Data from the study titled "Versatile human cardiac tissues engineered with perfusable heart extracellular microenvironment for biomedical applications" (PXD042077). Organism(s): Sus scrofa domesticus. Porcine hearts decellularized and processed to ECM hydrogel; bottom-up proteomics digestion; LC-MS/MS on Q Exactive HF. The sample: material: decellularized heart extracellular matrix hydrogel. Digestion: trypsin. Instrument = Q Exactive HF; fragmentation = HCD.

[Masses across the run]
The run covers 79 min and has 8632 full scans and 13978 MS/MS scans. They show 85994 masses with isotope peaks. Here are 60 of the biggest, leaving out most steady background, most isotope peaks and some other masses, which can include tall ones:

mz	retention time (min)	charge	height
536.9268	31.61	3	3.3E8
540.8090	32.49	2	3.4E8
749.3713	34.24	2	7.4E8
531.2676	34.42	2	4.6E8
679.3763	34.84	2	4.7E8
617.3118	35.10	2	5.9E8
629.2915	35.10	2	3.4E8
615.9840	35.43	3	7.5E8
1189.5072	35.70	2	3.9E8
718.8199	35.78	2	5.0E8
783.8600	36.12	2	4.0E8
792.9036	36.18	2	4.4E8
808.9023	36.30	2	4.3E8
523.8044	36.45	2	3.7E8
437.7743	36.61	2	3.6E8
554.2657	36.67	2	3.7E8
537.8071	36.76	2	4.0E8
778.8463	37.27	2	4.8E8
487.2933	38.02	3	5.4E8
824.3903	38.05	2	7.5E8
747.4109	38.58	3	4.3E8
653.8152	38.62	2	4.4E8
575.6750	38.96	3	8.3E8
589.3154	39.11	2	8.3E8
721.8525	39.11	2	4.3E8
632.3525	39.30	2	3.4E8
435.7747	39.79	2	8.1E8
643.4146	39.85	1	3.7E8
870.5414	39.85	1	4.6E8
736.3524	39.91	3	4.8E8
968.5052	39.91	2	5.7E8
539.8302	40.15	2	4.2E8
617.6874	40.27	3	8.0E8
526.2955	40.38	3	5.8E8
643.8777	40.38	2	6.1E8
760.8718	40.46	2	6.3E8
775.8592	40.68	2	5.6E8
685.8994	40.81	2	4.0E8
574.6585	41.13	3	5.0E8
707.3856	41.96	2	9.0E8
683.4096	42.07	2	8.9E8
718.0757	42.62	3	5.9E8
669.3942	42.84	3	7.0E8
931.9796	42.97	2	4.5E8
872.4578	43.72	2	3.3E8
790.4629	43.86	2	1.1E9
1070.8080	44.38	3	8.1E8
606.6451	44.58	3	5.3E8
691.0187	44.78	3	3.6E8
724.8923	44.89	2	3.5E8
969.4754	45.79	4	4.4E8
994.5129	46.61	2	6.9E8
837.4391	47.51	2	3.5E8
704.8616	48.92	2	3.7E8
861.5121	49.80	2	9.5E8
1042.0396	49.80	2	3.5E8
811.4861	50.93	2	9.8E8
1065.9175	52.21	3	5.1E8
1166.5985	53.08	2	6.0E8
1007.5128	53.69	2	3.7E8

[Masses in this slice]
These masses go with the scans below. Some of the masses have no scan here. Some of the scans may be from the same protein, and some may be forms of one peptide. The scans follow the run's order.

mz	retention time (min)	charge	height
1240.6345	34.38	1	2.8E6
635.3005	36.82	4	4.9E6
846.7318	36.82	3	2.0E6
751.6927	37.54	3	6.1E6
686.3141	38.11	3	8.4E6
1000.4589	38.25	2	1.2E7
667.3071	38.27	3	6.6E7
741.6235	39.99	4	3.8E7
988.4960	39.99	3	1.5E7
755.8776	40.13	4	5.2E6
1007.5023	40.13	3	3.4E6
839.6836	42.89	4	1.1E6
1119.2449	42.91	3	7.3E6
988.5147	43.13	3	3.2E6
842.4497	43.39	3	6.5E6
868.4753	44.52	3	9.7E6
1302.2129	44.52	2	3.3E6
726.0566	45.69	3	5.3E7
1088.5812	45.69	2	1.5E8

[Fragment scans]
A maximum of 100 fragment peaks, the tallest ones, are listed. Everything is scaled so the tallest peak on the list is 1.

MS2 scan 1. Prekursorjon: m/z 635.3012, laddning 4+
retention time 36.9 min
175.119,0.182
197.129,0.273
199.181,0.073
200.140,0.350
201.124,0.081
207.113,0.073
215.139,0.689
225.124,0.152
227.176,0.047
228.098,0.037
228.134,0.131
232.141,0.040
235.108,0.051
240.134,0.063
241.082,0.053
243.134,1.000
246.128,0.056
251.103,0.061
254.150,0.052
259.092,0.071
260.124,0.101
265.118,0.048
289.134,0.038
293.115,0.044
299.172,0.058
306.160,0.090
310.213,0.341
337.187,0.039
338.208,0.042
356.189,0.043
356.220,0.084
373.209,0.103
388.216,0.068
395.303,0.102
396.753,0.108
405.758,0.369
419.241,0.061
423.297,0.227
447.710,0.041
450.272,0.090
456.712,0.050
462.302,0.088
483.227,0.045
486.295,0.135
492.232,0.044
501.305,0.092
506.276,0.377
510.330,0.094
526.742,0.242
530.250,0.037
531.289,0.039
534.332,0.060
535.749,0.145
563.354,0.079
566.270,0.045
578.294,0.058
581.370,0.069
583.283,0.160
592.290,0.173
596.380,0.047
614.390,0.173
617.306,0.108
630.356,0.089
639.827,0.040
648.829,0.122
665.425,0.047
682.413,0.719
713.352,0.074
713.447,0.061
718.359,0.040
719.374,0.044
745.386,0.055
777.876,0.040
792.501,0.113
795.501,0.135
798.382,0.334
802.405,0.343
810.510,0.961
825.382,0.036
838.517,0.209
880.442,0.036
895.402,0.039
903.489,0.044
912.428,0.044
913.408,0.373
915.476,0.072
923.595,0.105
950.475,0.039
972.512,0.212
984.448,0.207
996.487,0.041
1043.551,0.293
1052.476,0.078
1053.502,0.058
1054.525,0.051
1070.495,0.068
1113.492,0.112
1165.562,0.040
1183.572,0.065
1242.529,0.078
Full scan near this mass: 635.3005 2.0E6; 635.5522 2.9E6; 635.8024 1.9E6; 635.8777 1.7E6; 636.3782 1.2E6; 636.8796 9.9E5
Assignments:
- 175.119: y(1)
- 260.124: TSA internal
- 289.134: y(2)-NH3
- 306.160: y(2)
- 338.208: LLE-H2O internal
- 356.220: LLE internal
- 419.241: y(3)
- 447.710: b(9)-H2O^2
- 456.712: b(9)^2
- 483.227: b(10)-H2O^2
- 492.232: b(10)^2
- 506.276: y(4)
- 526.742: b(11)-H2O^2
- 535.749: b(11)^2
- 566.270: b(5)
- 583.283: b(12)-H2O^2
- 592.290: b(12)^2
- 617.306: y(5)-H2O
- 639.827: b(13)-H2O^2
- 648.829: b(13)^2
- 713.352: b(14)^2
- 777.876: b(15)^2
- 798.382: y(6)
- 825.382: b(8)
- 912.428: b(9)
- 913.408: y(7)
- 984.448: y(8)
- 1052.476: b(11)-H2O
- 1070.495: b(11)
- 1113.492: y(9)
- 1165.562: b(12)-H2O
- 1183.572: b(12)
- 1242.529: y(10)
Best match: NKHGETSASASLLEEADYESLMR [0.99]
Source protein: Titin (A0A8D0P1X1)

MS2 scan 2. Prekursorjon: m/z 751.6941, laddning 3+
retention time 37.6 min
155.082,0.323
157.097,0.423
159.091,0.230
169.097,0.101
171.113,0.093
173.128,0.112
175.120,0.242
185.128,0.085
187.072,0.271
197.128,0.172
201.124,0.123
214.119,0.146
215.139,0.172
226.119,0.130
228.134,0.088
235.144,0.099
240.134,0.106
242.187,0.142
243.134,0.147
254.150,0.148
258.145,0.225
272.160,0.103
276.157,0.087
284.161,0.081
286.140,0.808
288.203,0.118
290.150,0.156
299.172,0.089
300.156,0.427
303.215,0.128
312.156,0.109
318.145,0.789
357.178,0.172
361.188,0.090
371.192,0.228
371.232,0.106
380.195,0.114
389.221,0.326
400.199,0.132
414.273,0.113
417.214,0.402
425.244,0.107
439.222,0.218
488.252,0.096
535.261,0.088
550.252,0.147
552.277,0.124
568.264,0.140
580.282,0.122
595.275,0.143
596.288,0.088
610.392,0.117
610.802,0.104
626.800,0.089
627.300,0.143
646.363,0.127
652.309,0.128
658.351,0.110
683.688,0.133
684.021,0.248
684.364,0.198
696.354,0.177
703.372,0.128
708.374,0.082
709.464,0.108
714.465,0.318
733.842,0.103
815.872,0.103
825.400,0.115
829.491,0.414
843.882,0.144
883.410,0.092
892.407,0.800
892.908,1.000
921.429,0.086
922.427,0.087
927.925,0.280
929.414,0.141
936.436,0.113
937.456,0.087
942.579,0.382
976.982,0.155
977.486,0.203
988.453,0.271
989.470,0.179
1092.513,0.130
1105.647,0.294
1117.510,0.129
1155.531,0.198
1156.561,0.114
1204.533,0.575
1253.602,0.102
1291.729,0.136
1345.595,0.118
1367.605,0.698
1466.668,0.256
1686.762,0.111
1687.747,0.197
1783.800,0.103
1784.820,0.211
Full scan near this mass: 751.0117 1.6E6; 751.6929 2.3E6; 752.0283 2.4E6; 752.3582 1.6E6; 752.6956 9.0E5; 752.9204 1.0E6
Assignments:
- 157.097: b(2)
- 226.119: APG internal
- 258.145: a(3)
- 276.157: y(2)
- 286.140: b(3)
- 300.156: GEI internal
- 318.145: PGY internal
- 371.192: GEIA internal
- 417.214: PGYV internal
- 439.222: y(3)
- 550.252: y(4)-H2O
- 568.264: y(4)
- 696.354: y(5)
- 733.842: y(11)^2
- 825.400: y(6)
- 843.882: y(13)^2
- 883.410: y(14)-H2O^2
- 892.407: y(14)^2
- 892.908: y(14)^2 iso1
- 927.925: y(15)^2
- 988.453: y(7)
- 989.470: b(17)^2
- 1117.510: y(8)
- 1204.533: y(9)
- 1367.605: y(10)
- 1466.668: y(11)
- 1686.762: y(13)
- 1783.800: y(14)
Best match: VGEIAPGYVYSEYEKEYEK [0.99]
Source protein: Titin (A0A8D0P1X1)

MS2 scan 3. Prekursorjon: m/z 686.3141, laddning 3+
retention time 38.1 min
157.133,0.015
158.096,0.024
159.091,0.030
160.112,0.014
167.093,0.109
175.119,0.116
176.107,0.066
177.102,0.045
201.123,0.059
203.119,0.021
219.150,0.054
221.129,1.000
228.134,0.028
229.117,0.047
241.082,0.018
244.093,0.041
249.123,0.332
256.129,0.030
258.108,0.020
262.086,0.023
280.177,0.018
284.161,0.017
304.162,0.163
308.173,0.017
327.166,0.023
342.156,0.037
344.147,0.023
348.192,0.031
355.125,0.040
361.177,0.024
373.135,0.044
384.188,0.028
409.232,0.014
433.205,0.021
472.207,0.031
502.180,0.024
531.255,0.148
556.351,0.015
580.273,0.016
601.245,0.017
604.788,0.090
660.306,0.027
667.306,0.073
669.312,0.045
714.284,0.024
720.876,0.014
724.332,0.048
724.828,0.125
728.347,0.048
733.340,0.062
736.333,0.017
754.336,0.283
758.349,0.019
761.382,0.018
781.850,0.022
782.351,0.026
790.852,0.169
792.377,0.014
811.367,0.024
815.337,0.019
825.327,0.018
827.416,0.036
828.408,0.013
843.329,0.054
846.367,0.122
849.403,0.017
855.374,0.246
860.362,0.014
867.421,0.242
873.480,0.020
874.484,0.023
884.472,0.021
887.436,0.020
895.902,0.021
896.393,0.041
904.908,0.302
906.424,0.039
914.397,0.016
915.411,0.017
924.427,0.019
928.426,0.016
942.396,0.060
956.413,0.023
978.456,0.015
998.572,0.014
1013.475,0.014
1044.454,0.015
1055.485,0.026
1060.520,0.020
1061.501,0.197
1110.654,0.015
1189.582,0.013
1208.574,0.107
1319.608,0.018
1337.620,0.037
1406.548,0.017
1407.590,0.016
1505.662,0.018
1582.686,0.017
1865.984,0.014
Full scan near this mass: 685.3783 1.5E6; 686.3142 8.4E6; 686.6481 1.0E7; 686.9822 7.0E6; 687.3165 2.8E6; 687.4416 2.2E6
Assignments:
- 175.119: y(1)
- 201.123: IS internal
- 221.129: a(2)
- 229.117: VE internal
- 244.093: DQ internal
- 249.123: b(2)
- 258.108: QE internal
- 280.177: H(cam)I-CO internal
- 304.162: y(2)
- 308.173: H(cam)I internal
- 342.156: FH(cam) internal
- 344.147: VED internal
- 348.192: b(3)
- 355.125: EDQ-H2O internal
- 373.135: EDQ internal
- 433.205: y(3)
- 472.207: VEDQ internal
- 502.180: EDQE internal
- 531.255: y(8)^2
- 580.273: y(4)
- 604.788: y(9)^2
- 660.306: y(10)-H2O^2
- 667.306: y(5)
- 669.312: y(10)^2
- 724.332: y(11)-H2O^2
- 724.828: y(11)-NH3^2
- 733.340: y(11)^2
- 736.333: y(6)-H2O
- 754.336: y(6)
- 781.850: y(12)-H2O^2
- 782.351: y(12)-H2O^2 iso1
- 790.852: y(12)^2
- 846.367: y(13)-H2O^2
- 849.403: y(7)-H2O
- 855.374: y(13)^2
- 867.421: y(7)
- 895.902: y(14)-H2O^2
- 896.393: y(14)-NH3^2
- 904.908: y(14)^2
- 1061.501: y(8)
- 1208.574: y(9)
- 1319.608: y(10)-H2O
- 1337.620: y(10)
Best match: TFVEDQEFH(cam)ISSFEER [0.75]
Source protein: Titin (A0A8D0P1X1), if the peptide is right

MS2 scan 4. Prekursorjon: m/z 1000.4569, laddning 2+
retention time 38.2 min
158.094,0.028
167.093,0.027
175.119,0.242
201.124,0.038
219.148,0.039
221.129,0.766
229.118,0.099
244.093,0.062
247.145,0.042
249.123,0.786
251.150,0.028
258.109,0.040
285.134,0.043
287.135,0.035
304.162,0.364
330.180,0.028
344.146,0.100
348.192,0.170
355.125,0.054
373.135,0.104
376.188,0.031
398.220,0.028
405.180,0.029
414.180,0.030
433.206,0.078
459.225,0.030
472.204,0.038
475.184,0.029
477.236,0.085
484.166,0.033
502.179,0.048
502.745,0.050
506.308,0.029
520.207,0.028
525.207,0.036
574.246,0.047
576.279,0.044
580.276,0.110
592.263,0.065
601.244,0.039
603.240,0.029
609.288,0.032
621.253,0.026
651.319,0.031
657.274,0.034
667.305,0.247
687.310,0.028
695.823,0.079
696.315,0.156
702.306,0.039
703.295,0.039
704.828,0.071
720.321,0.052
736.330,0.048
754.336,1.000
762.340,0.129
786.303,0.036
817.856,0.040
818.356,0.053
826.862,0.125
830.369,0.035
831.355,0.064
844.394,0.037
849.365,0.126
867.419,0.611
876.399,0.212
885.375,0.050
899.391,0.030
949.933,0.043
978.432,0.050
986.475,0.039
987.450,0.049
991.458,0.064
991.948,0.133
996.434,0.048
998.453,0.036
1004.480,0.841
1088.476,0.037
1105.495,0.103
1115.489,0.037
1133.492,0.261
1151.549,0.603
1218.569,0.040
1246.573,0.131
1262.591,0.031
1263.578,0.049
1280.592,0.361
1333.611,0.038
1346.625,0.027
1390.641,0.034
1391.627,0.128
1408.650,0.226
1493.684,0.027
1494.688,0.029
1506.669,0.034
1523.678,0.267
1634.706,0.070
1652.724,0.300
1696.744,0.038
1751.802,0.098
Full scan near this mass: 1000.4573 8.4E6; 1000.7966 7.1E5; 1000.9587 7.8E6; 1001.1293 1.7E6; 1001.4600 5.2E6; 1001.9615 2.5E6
Assignments:
- 158.094: y(1)-NH3
- 175.119: y(1)
- 201.124: IS internal
- 219.148: FV-CO internal
- 221.129: a(2)
- 229.118: VE internal
- 244.093: DQ internal
- 247.145: FV internal
- 249.123: b(2)
- 251.150: HI internal
- 258.109: QE internal
- 285.134: FH internal
- 287.135: y(2)-NH3
- 304.162: y(2)
- 330.180: b(3)-H2O
- 344.146: VED internal
- 348.192: b(3)
- 355.125: EDQ-H2O internal
- 373.135: EDQ internal
- 376.188: FVE internal
- 398.220: FHI internal
- 405.180: QEF internal
- 414.180: EFH internal
- 433.206: y(3)
- 459.225: b(4)-H2O
- 472.204: VEDQ internal
- 477.236: b(4)
- 502.179: EDQE internal
- 502.745: y(8)^2
- 520.207: DQEF internal
- 574.246: b(5)-H2O
- 576.279: y(9)^2
- 580.276: y(4)
- 592.263: b(5)
- 667.305: y(5)
- 695.823: y(11)-H2O^2
- 696.315: y(11)-NH3^2
- 702.306: b(6)-H2O
- 703.295: b(6)-NH3
- 704.828: y(11)^2
- 720.321: b(6)
- 736.330: y(6)-H2O
- 754.336: y(6)
- 762.340: y(12)^2
- 817.856: y(13)-H2O^2
- 818.356: y(13)-NH3^2
- 826.862: y(13)^2
- 831.355: b(7)-H2O
- 849.365: b(7)
- 867.419: y(7)
- 876.399: y(14)^2
- 949.933: y(15)^2
- 986.475: y(8)-H2O
- 987.450: y(8)-NH3
- 991.458: parent-H2O^2
- 991.948: parent-NH3^2
- 996.434: b(8)
- 1004.480: y(8)
- 1105.495: a(9)
- 1115.489: b(9)-H2O
- 1133.492: b(9)
- 1151.549: y(9)
- 1246.573: b(10)
- 1262.591: y(10)-H2O
- 1280.592: y(10)
- 1333.611: b(11)
- 1390.641: y(11)-H2O
- 1391.627: y(11)-NH3
- 1408.650: y(11)
- 1523.678: y(12)
- 1634.706: y(13)-H2O
- 1652.724: y(13)
- 1696.744: b(14)
- 1751.802: y(14)
Best match: TFVEDQEFHISSFEER [0.99]
Source protein: Titin (A0A8D0P1X1)

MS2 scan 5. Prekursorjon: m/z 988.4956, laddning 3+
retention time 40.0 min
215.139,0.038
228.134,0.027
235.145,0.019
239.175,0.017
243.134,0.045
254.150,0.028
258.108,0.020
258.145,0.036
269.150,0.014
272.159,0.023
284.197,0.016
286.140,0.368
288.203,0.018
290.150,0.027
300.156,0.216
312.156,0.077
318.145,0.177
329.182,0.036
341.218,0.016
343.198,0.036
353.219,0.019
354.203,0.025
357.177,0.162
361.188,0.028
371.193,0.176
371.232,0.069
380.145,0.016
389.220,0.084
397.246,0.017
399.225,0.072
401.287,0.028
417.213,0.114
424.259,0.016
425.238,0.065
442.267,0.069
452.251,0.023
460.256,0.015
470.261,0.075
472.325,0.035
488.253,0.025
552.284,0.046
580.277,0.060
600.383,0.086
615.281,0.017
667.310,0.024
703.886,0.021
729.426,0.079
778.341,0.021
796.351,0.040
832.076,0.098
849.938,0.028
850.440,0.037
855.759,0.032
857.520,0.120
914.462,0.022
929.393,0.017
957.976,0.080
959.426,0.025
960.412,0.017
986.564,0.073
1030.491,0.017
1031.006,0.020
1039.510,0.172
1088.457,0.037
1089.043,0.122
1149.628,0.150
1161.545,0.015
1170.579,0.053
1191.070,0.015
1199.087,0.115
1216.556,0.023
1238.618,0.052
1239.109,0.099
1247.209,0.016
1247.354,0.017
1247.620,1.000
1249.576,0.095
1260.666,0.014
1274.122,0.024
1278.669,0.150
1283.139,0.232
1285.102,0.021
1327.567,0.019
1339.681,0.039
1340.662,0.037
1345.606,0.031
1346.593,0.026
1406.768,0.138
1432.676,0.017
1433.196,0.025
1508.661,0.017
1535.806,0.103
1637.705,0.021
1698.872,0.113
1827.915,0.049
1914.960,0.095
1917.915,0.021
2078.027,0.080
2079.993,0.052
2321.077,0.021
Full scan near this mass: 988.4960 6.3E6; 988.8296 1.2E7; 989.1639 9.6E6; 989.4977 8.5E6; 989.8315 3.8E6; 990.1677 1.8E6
Against scan 2, the neutral mass is about 710.40 Da heavier. Recurring here: scan 2's b(3). Shifted by that mass: scan 2's y(2) to 986.564 (y(8) here), y(3) to 1149.628 (y(9) here), y(4) to 1278.669 (y(10) here), y(5) to 1406.768 (y(11) here), y(6) to 1535.806 (y(12) here).
Assignments:
- 215.139: EI-CO internal
- 243.134: EI internal
- 258.108: EQ internal
- 258.145: a(3)
- 286.140: b(3)
- 288.203: y(2)
- 300.156: GEI internal
- 318.145: PGY internal
- 371.193: GEIA internal
- 371.232: a(4)
- 380.145: YSE internal
- 399.225: b(4)
- 401.287: y(3)
- 417.213: PGYV internal
- 442.267: a(5)
- 452.251: b(5)-H2O
- 470.261: b(5)
- 472.325: y(4)
- 580.277: PGYVY internal
- 600.383: y(5)
- 667.310: PGYVYS internal
- 703.886: y(11)^2
- 729.426: y(6)
- 849.938: y(13)^2
- 850.440: y(13)^2 iso1
- 857.520: y(7)
- 914.462: y(14)^2
- 957.976: y(15)^2
- 986.564: y(8)
- 1039.510: y(16)^2
- 1089.043: y(17)^2
- 1149.628: y(9)
- 1170.579: y(18)^2
- 1199.087: y(19)^2
- 1238.618: y(20)-H2O^2
- 1239.109: y(20)-NH3^2
- 1247.620: y(20)^2
- 1260.666: y(10)-H2O
- 1274.122: y(21)-H2O^2
- 1278.669: y(10)
- 1283.139: y(21)^2
- 1339.681: y(22)^2
- 1406.768: y(11)
- 1535.806: y(12)
- 1698.872: y(13)
- 1827.915: y(14)
- 1914.960: y(15)
- 2078.027: y(16)
Best match: VGEIAPGYVYSEYEKEYEKEQALIR [0.99]
Source protein: Titin (A0A8D0P1X1)

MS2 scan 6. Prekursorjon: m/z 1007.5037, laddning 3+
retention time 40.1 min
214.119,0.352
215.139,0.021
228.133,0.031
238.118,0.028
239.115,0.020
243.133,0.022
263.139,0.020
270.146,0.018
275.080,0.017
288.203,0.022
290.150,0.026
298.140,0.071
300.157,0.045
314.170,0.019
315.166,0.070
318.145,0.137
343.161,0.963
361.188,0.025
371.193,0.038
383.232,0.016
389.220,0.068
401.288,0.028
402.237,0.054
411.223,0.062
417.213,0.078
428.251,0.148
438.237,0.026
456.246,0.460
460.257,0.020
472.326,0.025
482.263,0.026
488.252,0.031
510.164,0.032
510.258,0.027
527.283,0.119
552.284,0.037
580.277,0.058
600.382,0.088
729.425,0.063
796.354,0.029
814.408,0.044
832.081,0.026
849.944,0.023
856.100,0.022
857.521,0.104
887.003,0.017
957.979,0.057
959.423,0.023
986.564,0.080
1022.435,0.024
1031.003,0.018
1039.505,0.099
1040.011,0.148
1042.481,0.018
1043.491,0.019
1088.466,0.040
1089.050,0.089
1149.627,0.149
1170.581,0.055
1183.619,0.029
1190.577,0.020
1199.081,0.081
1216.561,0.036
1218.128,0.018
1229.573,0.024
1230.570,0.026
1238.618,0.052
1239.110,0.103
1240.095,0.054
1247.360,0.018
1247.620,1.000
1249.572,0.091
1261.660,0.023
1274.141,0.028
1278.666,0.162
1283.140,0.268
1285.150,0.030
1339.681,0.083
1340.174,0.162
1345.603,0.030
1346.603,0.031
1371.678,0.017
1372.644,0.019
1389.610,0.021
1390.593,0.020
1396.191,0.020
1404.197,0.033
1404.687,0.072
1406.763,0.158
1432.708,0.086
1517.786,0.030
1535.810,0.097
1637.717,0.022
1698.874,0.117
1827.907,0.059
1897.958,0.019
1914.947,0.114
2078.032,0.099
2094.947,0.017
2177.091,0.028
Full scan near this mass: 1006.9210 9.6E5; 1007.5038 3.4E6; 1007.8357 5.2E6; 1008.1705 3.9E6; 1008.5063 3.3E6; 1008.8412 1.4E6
Assignments: none
Best match: no reliable match

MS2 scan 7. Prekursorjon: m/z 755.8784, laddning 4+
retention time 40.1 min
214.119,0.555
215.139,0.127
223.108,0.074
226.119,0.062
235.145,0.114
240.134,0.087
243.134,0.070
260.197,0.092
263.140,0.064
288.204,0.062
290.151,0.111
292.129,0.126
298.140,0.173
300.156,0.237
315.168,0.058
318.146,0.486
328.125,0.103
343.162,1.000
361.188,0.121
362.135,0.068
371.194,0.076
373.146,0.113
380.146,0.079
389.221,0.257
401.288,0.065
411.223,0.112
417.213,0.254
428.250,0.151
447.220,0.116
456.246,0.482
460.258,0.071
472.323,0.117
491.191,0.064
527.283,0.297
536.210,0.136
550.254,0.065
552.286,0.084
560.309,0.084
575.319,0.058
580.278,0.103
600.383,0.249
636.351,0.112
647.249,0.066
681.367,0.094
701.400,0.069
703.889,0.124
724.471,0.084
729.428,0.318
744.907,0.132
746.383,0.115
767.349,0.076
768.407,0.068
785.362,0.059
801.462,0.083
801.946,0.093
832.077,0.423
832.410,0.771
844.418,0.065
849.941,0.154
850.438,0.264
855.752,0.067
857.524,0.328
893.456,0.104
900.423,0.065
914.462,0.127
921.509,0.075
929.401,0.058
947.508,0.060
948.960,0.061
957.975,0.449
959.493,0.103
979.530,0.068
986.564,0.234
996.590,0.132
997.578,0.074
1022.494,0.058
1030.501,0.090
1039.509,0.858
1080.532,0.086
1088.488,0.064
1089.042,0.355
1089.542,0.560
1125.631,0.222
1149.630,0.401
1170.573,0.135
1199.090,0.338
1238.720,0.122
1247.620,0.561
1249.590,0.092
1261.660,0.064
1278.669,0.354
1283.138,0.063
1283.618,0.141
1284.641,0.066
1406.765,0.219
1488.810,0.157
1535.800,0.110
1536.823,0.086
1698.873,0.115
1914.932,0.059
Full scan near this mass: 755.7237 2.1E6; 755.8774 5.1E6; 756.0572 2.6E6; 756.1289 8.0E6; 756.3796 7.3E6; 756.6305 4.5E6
Against scan 5, the neutral mass is about 57.02 Da heavier. The peaks in common include that scan's y(15), y(15)^2, y(16)^2, y(17)^2, y(18)^2, y(19)^2, y(20)^2 and y(21)^2. Moved by the same mass: that scan's b(3) to 343.162, b(4) to 456.246, b(5) to 527.283.
Assignments:
- 214.119: b(2)
- 215.139: EI-CO internal
- 226.119: APG internal
- 235.145: YV-CO internal
- 243.134: EI internal
- 263.140: YV internal
- 288.204: y(2)
- 300.156: GEI internal
- 315.168: a(3)
- 318.146: PGY internal
- 343.162: b(3)
- 362.135: YSE-H2O internal
- 371.194: GEIA internal
- 380.146: YSE internal
- 401.288: y(3)
- 411.223: EIAP internal
- 417.213: PGYV internal
- 428.250: a(4)
- 456.246: b(4)
- 472.323: y(4)
- 527.283: b(5)
- 550.254: EYEK internal
- 575.319: y(9)^2
- 580.278: PGYVY internal
- 600.383: y(5)
- 703.889: y(11)^2
- 729.428: y(6)
- 768.407: y(12)^2
- 832.077: y(20)^3
- 832.410: y(20)^3 iso1
- 844.418: b(8)
- 849.941: y(13)^2
- 850.438: y(13)^2 iso1
- 855.752: y(21)^3
- 857.524: y(7)
- 893.456: y(22)^3
- 914.462: y(14)^2
- 957.975: y(15)^2
- 986.564: y(8)
- 1030.501: y(16)-H2O^2
- 1039.509: y(16)^2
- 1080.532: y(17)-NH3^2
- 1089.042: y(17)^2
- 1089.542: y(17)^2 iso1
- 1149.630: y(9)
- 1170.573: y(18)^2
- 1199.090: y(19)^2
- 1247.620: y(20)^2
- 1278.669: y(10)
- 1283.138: y(21)^2
- 1406.765: y(11)
- 1535.800: y(12)
- 1698.873: y(13)
- 1914.932: y(15)
Best match: (cam)-VGEIAPGYVYSEYEKEYEKEQALIR [0.65]
Source protein: Titin (A0A8D0P1X1), if the peptide is right

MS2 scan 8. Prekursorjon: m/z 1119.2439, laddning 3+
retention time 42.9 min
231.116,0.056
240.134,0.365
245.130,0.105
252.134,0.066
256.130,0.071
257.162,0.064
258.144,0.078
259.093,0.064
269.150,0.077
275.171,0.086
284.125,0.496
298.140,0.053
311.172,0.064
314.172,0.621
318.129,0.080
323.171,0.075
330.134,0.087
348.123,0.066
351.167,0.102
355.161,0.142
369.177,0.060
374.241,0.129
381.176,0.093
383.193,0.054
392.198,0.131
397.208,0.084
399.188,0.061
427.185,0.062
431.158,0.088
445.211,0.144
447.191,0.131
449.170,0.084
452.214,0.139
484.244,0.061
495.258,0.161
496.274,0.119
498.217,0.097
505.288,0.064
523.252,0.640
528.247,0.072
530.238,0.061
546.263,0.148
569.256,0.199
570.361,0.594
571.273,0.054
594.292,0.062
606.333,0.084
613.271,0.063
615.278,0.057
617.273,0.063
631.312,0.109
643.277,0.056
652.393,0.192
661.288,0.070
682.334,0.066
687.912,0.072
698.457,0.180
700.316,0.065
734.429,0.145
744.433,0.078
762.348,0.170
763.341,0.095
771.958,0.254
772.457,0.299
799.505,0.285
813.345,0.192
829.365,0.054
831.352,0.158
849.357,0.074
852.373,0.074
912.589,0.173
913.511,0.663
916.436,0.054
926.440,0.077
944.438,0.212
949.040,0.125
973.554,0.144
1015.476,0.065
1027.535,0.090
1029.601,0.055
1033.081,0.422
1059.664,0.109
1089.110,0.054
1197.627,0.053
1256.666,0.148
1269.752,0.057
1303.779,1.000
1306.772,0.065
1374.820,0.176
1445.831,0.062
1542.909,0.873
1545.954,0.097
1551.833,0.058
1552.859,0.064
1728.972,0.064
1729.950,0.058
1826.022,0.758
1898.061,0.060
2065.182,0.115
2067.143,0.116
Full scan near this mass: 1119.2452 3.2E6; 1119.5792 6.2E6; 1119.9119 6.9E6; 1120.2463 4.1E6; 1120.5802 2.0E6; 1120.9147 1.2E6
Assignments:
- 231.116: VM internal
- 240.134: PAA internal
- 245.130: PF internal
- 257.162: y(2)-H2O
- 258.144: y(2)-NH3
- 259.093: EE internal
- 275.171: y(2)
- 284.125: PGE internal
- 298.140: EPA internal
- 314.172: b(3)
- 318.129: TDT internal
- 348.123: MTD internal
- 355.161: APGE internal
- 369.177: EPAA internal
- 374.241: y(3)
- 381.176: PGEP internal
- 392.198: PFF internal
- 427.185: AEEP internal
- 445.211: b(4)
- 447.191: VMTD internal
- 449.170: MTDT internal
- 452.214: PGEPA internal
- 523.252: PAAPGE internal
- 528.247: b(5)-H2O
- 546.263: b(5)
- 570.361: y(5)
- 606.333: PFFIT internal
- 643.277: b(6)-H2O
- 652.393: y(11)^2
- 661.288: b(6)
- 687.912: y(12)^2
- 698.457: y(6)
- 734.429: PFFITK internal
- 771.958: y(14)^2
- 772.457: y(14)^2 iso1
- 799.505: y(7)
- 831.352: b(8)-H2O
- 849.357: b(8)
- 912.589: y(8)
- 913.511: y(17)^2
- 944.438: b(9)-H2O
- 949.040: y(18)^2
- 1015.476: b(10)-H2O
- 1033.081: y(20)^2
- 1059.664: y(9)
- 1197.627: y(23)^2
- 1303.779: y(11)
- 1374.820: y(12)
- 1542.909: y(14)
- 1728.972: y(16)
- 1826.022: y(17)
Best match: DVVMTDTSIAEEPAAPGEPAAPFFITKPVVQK [0.99]
Source protein: Titin (A0A8D0P1X1)

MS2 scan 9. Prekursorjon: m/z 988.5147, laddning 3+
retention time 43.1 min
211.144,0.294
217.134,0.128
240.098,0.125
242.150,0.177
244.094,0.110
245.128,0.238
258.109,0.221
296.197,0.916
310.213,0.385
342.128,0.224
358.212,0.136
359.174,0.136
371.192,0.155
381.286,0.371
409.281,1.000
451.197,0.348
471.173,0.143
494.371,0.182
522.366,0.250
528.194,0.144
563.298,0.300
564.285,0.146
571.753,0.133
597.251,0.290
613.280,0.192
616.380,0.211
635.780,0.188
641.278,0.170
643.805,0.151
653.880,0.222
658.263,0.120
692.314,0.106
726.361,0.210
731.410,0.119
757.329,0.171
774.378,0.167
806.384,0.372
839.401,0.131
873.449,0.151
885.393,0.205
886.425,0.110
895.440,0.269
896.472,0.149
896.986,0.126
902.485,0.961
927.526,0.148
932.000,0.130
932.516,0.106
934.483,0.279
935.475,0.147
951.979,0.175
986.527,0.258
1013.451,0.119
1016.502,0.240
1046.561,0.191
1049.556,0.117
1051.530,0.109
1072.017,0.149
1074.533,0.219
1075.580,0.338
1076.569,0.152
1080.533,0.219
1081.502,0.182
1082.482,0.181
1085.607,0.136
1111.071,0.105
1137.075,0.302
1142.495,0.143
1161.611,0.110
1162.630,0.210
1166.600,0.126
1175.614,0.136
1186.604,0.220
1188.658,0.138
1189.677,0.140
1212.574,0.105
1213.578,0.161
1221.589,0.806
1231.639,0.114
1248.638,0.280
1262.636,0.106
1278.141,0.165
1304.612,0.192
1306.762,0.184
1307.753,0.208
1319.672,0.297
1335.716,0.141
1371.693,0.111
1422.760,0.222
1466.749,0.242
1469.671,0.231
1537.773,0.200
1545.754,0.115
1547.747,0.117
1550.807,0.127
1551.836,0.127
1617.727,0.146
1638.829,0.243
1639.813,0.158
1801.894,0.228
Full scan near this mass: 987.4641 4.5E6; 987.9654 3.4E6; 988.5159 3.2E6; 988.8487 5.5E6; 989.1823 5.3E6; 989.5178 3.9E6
Assignments:
- 211.144: b(2)
- 296.197: PVV internal
- 310.213: b(3)
- 342.128: PED internal
- 381.286: a(4)
- 409.281: b(4)
- 451.197: y(4)
- 471.173: PEDE internal
- 494.371: a(5)
- 522.366: b(5)
- 528.194: PEDEG internal
- 564.285: y(5)
- 641.278: PEDEGI internal
- 806.384: y(8)
- 934.483: y(9)
- 1049.556: b(10)
- 1161.611: y(11)
- 1162.630: b(11)
- 1212.574: y(23)-H2O^2
- 1221.589: y(23)^2
- 1248.638: y(12)
- 1278.141: y(24)^2
- 1319.672: y(13)
- 1371.693: b(26)-H2O^2
- 1466.749: y(14)
- 1537.773: y(15)
- 1638.829: y(16)
- 1801.894: y(17)
Best match: IPVVLPEDEGIYTAFASNIKGNAIC(cam)SGK [0.99]
Source protein: Titin (A0A8D0P1X1)

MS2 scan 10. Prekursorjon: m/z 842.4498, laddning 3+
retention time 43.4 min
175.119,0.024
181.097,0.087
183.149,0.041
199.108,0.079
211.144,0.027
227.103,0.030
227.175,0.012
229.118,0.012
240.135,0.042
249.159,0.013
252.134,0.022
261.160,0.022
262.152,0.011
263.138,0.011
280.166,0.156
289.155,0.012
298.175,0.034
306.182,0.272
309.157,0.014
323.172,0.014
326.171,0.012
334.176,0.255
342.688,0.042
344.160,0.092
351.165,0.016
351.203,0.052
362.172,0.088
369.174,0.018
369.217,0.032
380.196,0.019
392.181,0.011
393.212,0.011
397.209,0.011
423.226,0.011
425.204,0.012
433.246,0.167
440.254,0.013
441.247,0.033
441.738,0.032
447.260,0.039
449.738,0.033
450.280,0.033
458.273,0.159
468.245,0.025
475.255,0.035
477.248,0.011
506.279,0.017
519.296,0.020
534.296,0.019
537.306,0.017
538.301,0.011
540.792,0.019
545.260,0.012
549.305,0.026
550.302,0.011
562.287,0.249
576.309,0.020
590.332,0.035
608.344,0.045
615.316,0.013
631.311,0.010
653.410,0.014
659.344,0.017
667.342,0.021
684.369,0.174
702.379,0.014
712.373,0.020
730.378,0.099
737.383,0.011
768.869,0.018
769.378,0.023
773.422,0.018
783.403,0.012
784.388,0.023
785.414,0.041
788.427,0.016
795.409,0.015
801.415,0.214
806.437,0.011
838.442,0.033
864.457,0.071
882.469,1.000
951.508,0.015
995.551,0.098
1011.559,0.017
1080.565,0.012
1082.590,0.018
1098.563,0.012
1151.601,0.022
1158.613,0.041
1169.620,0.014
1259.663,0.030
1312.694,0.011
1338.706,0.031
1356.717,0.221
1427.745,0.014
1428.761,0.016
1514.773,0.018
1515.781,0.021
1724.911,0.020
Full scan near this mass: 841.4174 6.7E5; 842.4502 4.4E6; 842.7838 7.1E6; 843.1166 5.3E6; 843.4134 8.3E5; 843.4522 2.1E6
Assignments:
- 175.119: y(1)
- 181.097: PT-H2O internal
- 183.149: PL-CO internal
- 199.108: PT internal
- 211.144: PL internal
- 227.103: EP internal
- 229.118: VE internal
- 240.135: PAA internal
- 262.152: y(2)
- 263.138: YV internal
- 280.166: PLS-H2O internal
- 298.175: PLS internal
- 306.182: a(2)
- 326.171: VEP internal
- 334.176: b(2)
- 342.688: y(6)^2
- 344.160: PTY-H2O internal
- 362.172: PTY internal
- 369.174: EPAA internal
- 369.217: APLS internal
- 392.181: YVE internal
- 393.212: y(7)^2
- 397.209: VEPA internal
- 423.226: PEPV internal
- 425.204: PTPE internal
- 433.246: b(3)
- 441.247: y(4)-NH3
- 441.738: y(8)^2
- 458.273: y(4)
- 475.255: PTYI internal
- 534.296: a(4)
- 537.306: PAAPLS internal
- 562.287: b(4)
- 659.344: b(5)
- 667.342: y(6)-NH3
- 684.369: y(6)
- 702.379: a(6)
- 712.373: b(6)-H2O
- 730.378: b(6)
- 773.422: a(7)
- 783.403: b(7)-H2O
- 785.414: y(7)
- 801.415: b(7)
- 864.457: y(8)-H2O
- 882.469: y(8)
- 995.551: y(9)
- 1011.559: b(9)
- 1080.565: b(10)-H2O
- 1151.601: b(11)-H2O
- 1158.613: y(10)
- 1169.620: b(11)
- 1259.663: y(11)
- 1338.706: y(12)-H2O
- 1356.717: y(12)
- 1427.745: y(13)
- 1514.773: y(14)
- 1515.781: y(14) iso1
- 1724.911: y(16)
Best match: (cam)-LYVEPAAPLSAPTYIPTPEPVSR [0.70]
Source protein: Titin (A0A8D0P1X1), if the peptide is right

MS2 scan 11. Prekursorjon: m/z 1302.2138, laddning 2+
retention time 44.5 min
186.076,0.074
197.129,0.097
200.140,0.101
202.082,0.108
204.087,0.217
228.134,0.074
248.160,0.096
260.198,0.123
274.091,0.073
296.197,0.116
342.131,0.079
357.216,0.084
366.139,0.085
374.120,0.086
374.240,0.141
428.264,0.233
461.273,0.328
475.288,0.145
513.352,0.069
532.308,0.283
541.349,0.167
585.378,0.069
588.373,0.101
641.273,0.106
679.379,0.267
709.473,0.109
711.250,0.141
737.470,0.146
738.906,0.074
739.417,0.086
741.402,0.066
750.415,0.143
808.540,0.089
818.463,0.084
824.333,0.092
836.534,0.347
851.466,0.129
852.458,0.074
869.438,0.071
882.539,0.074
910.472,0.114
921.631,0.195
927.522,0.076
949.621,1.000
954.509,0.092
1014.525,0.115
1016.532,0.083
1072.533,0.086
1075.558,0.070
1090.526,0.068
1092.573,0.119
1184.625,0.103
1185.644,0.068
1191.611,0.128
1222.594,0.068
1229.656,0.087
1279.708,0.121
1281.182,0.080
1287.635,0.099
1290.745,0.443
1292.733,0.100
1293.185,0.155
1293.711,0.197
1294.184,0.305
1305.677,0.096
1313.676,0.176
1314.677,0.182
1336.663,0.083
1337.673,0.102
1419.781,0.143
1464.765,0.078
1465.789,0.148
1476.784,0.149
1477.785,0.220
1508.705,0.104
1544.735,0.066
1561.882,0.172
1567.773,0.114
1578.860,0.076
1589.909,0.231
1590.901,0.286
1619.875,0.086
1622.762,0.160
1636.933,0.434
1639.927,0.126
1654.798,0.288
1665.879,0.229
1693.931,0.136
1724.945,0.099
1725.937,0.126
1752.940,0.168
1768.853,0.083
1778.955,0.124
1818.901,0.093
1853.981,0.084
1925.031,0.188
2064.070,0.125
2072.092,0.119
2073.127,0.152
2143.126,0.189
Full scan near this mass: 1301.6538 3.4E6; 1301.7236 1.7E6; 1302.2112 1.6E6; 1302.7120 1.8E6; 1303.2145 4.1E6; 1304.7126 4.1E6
Assignments:
- 197.129: PV internal
- 200.140: NI-CO internal
- 202.082: SN internal
- 228.134: NI internal
- 260.198: y(2)
- 296.197: PVV internal
- 342.131: PED internal
- 357.216: y(3)-NH3
- 374.120: EDE internal
- 374.240: y(3)
- 428.264: b(4)
- 461.273: y(4)
- 513.352: a(5)
- 532.308: y(5)
- 541.349: b(5)
- 679.379: y(6)
- 709.473: a(7)
- 737.470: b(7)
- 738.906: b(14)^2
- 750.415: y(7)
- 808.540: a(8)
- 836.534: b(8)
- 851.466: y(8)
- 921.631: a(9)
- 927.522: b(17)^2
- 949.621: b(9)
- 954.509: b(18)-NH3^2
- 1014.525: y(9)
- 1184.625: y(11)
- 1290.745: b(12)
- 1293.185: parent-H2O^2
- 1293.711: parent-NH3^2
- 1313.676: y(12)
- 1314.677: y(12) iso1
- 1419.781: b(13)
- 1476.784: b(14)
- 1477.785: b(14) iso1
- 1589.909: b(15)
- 1590.901: b(15) iso1
- 1654.798: y(15)
- 1752.940: b(16)
- 1853.981: b(17)
- 1925.031: b(18)
- 2072.092: b(19)
- 2143.126: b(20)
Best match: ASLRIPVVLPEDEGIYTAFASNIK [0.99]
Source protein: Titin (A0A8D0P1X1)

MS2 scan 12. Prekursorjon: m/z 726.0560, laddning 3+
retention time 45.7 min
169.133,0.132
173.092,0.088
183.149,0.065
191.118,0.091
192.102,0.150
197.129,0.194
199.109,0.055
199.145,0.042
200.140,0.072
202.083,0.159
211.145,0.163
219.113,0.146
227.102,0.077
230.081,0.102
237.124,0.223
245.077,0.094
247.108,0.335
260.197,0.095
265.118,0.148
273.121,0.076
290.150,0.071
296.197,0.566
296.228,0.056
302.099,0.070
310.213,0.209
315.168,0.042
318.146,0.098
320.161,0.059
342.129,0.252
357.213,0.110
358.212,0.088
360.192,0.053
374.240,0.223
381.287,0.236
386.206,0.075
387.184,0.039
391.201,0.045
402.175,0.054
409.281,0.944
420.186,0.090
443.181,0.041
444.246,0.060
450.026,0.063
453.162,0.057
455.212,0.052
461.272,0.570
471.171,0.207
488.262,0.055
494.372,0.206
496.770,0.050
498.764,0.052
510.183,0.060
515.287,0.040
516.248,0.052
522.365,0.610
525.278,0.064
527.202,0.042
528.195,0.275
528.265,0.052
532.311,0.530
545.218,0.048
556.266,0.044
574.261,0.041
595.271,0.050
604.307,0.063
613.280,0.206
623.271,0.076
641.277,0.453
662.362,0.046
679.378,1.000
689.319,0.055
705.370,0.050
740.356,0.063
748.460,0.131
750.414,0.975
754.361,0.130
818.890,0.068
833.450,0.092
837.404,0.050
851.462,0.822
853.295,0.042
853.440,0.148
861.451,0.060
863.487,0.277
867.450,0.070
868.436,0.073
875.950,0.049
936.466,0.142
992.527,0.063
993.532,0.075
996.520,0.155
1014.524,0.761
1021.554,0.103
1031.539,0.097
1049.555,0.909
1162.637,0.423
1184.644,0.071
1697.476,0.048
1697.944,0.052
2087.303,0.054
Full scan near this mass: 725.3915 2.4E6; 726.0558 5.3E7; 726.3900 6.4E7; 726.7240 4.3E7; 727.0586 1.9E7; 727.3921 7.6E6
Compared with scan 11, this peptide measures about 427.27 Da lighter. Shared peaks include scan 11's y(2), y(3), y(4), y(5), y(6), y(7), y(8) and y(9). Moved by the same mass: scan 11's b(9) to 522.365 (b(5) here), b(12) to 863.487 (b(8) here), b(13) to 992.527 (b(9) here), b(15) to 1162.637 (b(11) here).
Assignments:
- 169.133: PV-CO internal
- 173.092: TA internal
- 183.149: a(2)
- 191.118: AF-CO internal
- 197.129: PV internal
- 199.109: PE-CO internal
- 199.145: VV internal
- 202.083: SN internal
- 211.145: b(2)
- 219.113: AF internal
- 227.102: PE internal
- 237.124: YT-CO internal
- 245.077: ED internal
- 247.108: YT-H2O internal
- 260.197: y(2)
- 265.118: YT internal
- 273.121: ASN internal
- 290.150: AFA internal
- 296.197: PVV internal
- 302.099: DEG internal
- 310.213: b(3)
- 315.168: SNI internal
- 320.161: TAF internal
- 342.129: PED internal
- 357.213: y(3)-NH3
- 374.240: y(3)
- 381.287: a(4)
- 386.206: ASNI internal
- 409.281: b(4)
- 420.186: FASN internal
- 444.246: y(4)-NH3
- 455.212: LPED internal
- 461.272: y(4)
- 471.171: PEDE internal
- 494.372: a(5)
- 498.764: y(9)-H2O^2
- 515.287: y(5)-NH3
- 522.365: b(5)
- 528.195: PEDEG internal
- 532.311: y(5)
- 641.277: PEDEGI internal
- 679.378: y(6)
- 748.460: b(7)
- 750.414: y(7)
- 818.890: y(15)-H2O^2
- 833.450: y(8)-H2O
- 851.462: y(8)
- 863.487: b(8)
- 992.527: b(9)
- 993.532: b(9) iso1
- 996.520: y(9)-H2O
- 1014.524: y(9)
- 1021.554: a(10)
- 1031.539: b(10)-H2O
- 1049.555: b(10)
- 1162.637: b(11)
Best match: IPVVLPEDEGIYTAFASNIK [0.98]
Source protein: Titin (A0A8D0P1X1)

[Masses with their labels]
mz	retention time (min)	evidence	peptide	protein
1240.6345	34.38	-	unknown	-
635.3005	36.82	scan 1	NKHGETSASASLLEEADYESLMR	Titin (A0A8D0P1X1)
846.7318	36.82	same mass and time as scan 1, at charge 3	NKHGETSASASLLEEADYESLMR	Titin (A0A8D0P1X1)
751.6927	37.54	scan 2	VGEIAPGYVYSEYEKEYEK	Titin (A0A8D0P1X1)
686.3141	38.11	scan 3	TFVEDQEFH(cam)ISSFEER (uncertain)	Titin (A0A8D0P1X1), if the peptide is right
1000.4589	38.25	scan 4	TFVEDQEFHISSFEER	Titin (A0A8D0P1X1)
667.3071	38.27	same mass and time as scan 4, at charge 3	TFVEDQEFHISSFEER	Titin (A0A8D0P1X1)
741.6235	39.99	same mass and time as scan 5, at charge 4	VGEIAPGYVYSEYEKEYEKEQALIR	Titin (A0A8D0P1X1)
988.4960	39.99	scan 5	VGEIAPGYVYSEYEKEYEKEQALIR	Titin (A0A8D0P1X1)
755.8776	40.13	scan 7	(cam)-VGEIAPGYVYSEYEKEYEKEQALIR (uncertain)	Titin (A0A8D0P1X1), if the peptide is right
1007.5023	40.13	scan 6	unknown	-
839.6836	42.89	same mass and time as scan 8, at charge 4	DVVMTDTSIAEEPAAPGEPAAPFFITKPVVQK	Titin (A0A8D0P1X1)
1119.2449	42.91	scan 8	DVVMTDTSIAEEPAAPGEPAAPFFITKPVVQK	Titin (A0A8D0P1X1)
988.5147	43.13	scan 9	IPVVLPEDEGIYTAFASNIKGNAIC(cam)SGK	Titin (A0A8D0P1X1)
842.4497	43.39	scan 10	(cam)-LYVEPAAPLSAPTYIPTPEPVSR (uncertain)	Titin (A0A8D0P1X1), if the peptide is right
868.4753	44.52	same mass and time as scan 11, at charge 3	ASLRIPVVLPEDEGIYTAFASNIK	Titin (A0A8D0P1X1)
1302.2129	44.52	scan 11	ASLRIPVVLPEDEGIYTAFASNIK	Titin (A0A8D0P1X1)
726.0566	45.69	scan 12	IPVVLPEDEGIYTAFASNIK	Titin (A0A8D0P1X1)
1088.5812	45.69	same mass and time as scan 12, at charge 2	IPVVLPEDEGIYTAFASNIK	Titin (A0A8D0P1X1)

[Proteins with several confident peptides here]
- Scans 1, 2, 4, 5, 8, 9, 11 and 12: 8 peptides of Titin (A0A8D0P1X1). These scans cover residues 1016-1047, 1115-1137, 1157-1181, 1193-1208 and 1302-1333 of its 27034 residues. Scans 3, 7 and 10 may belong here too.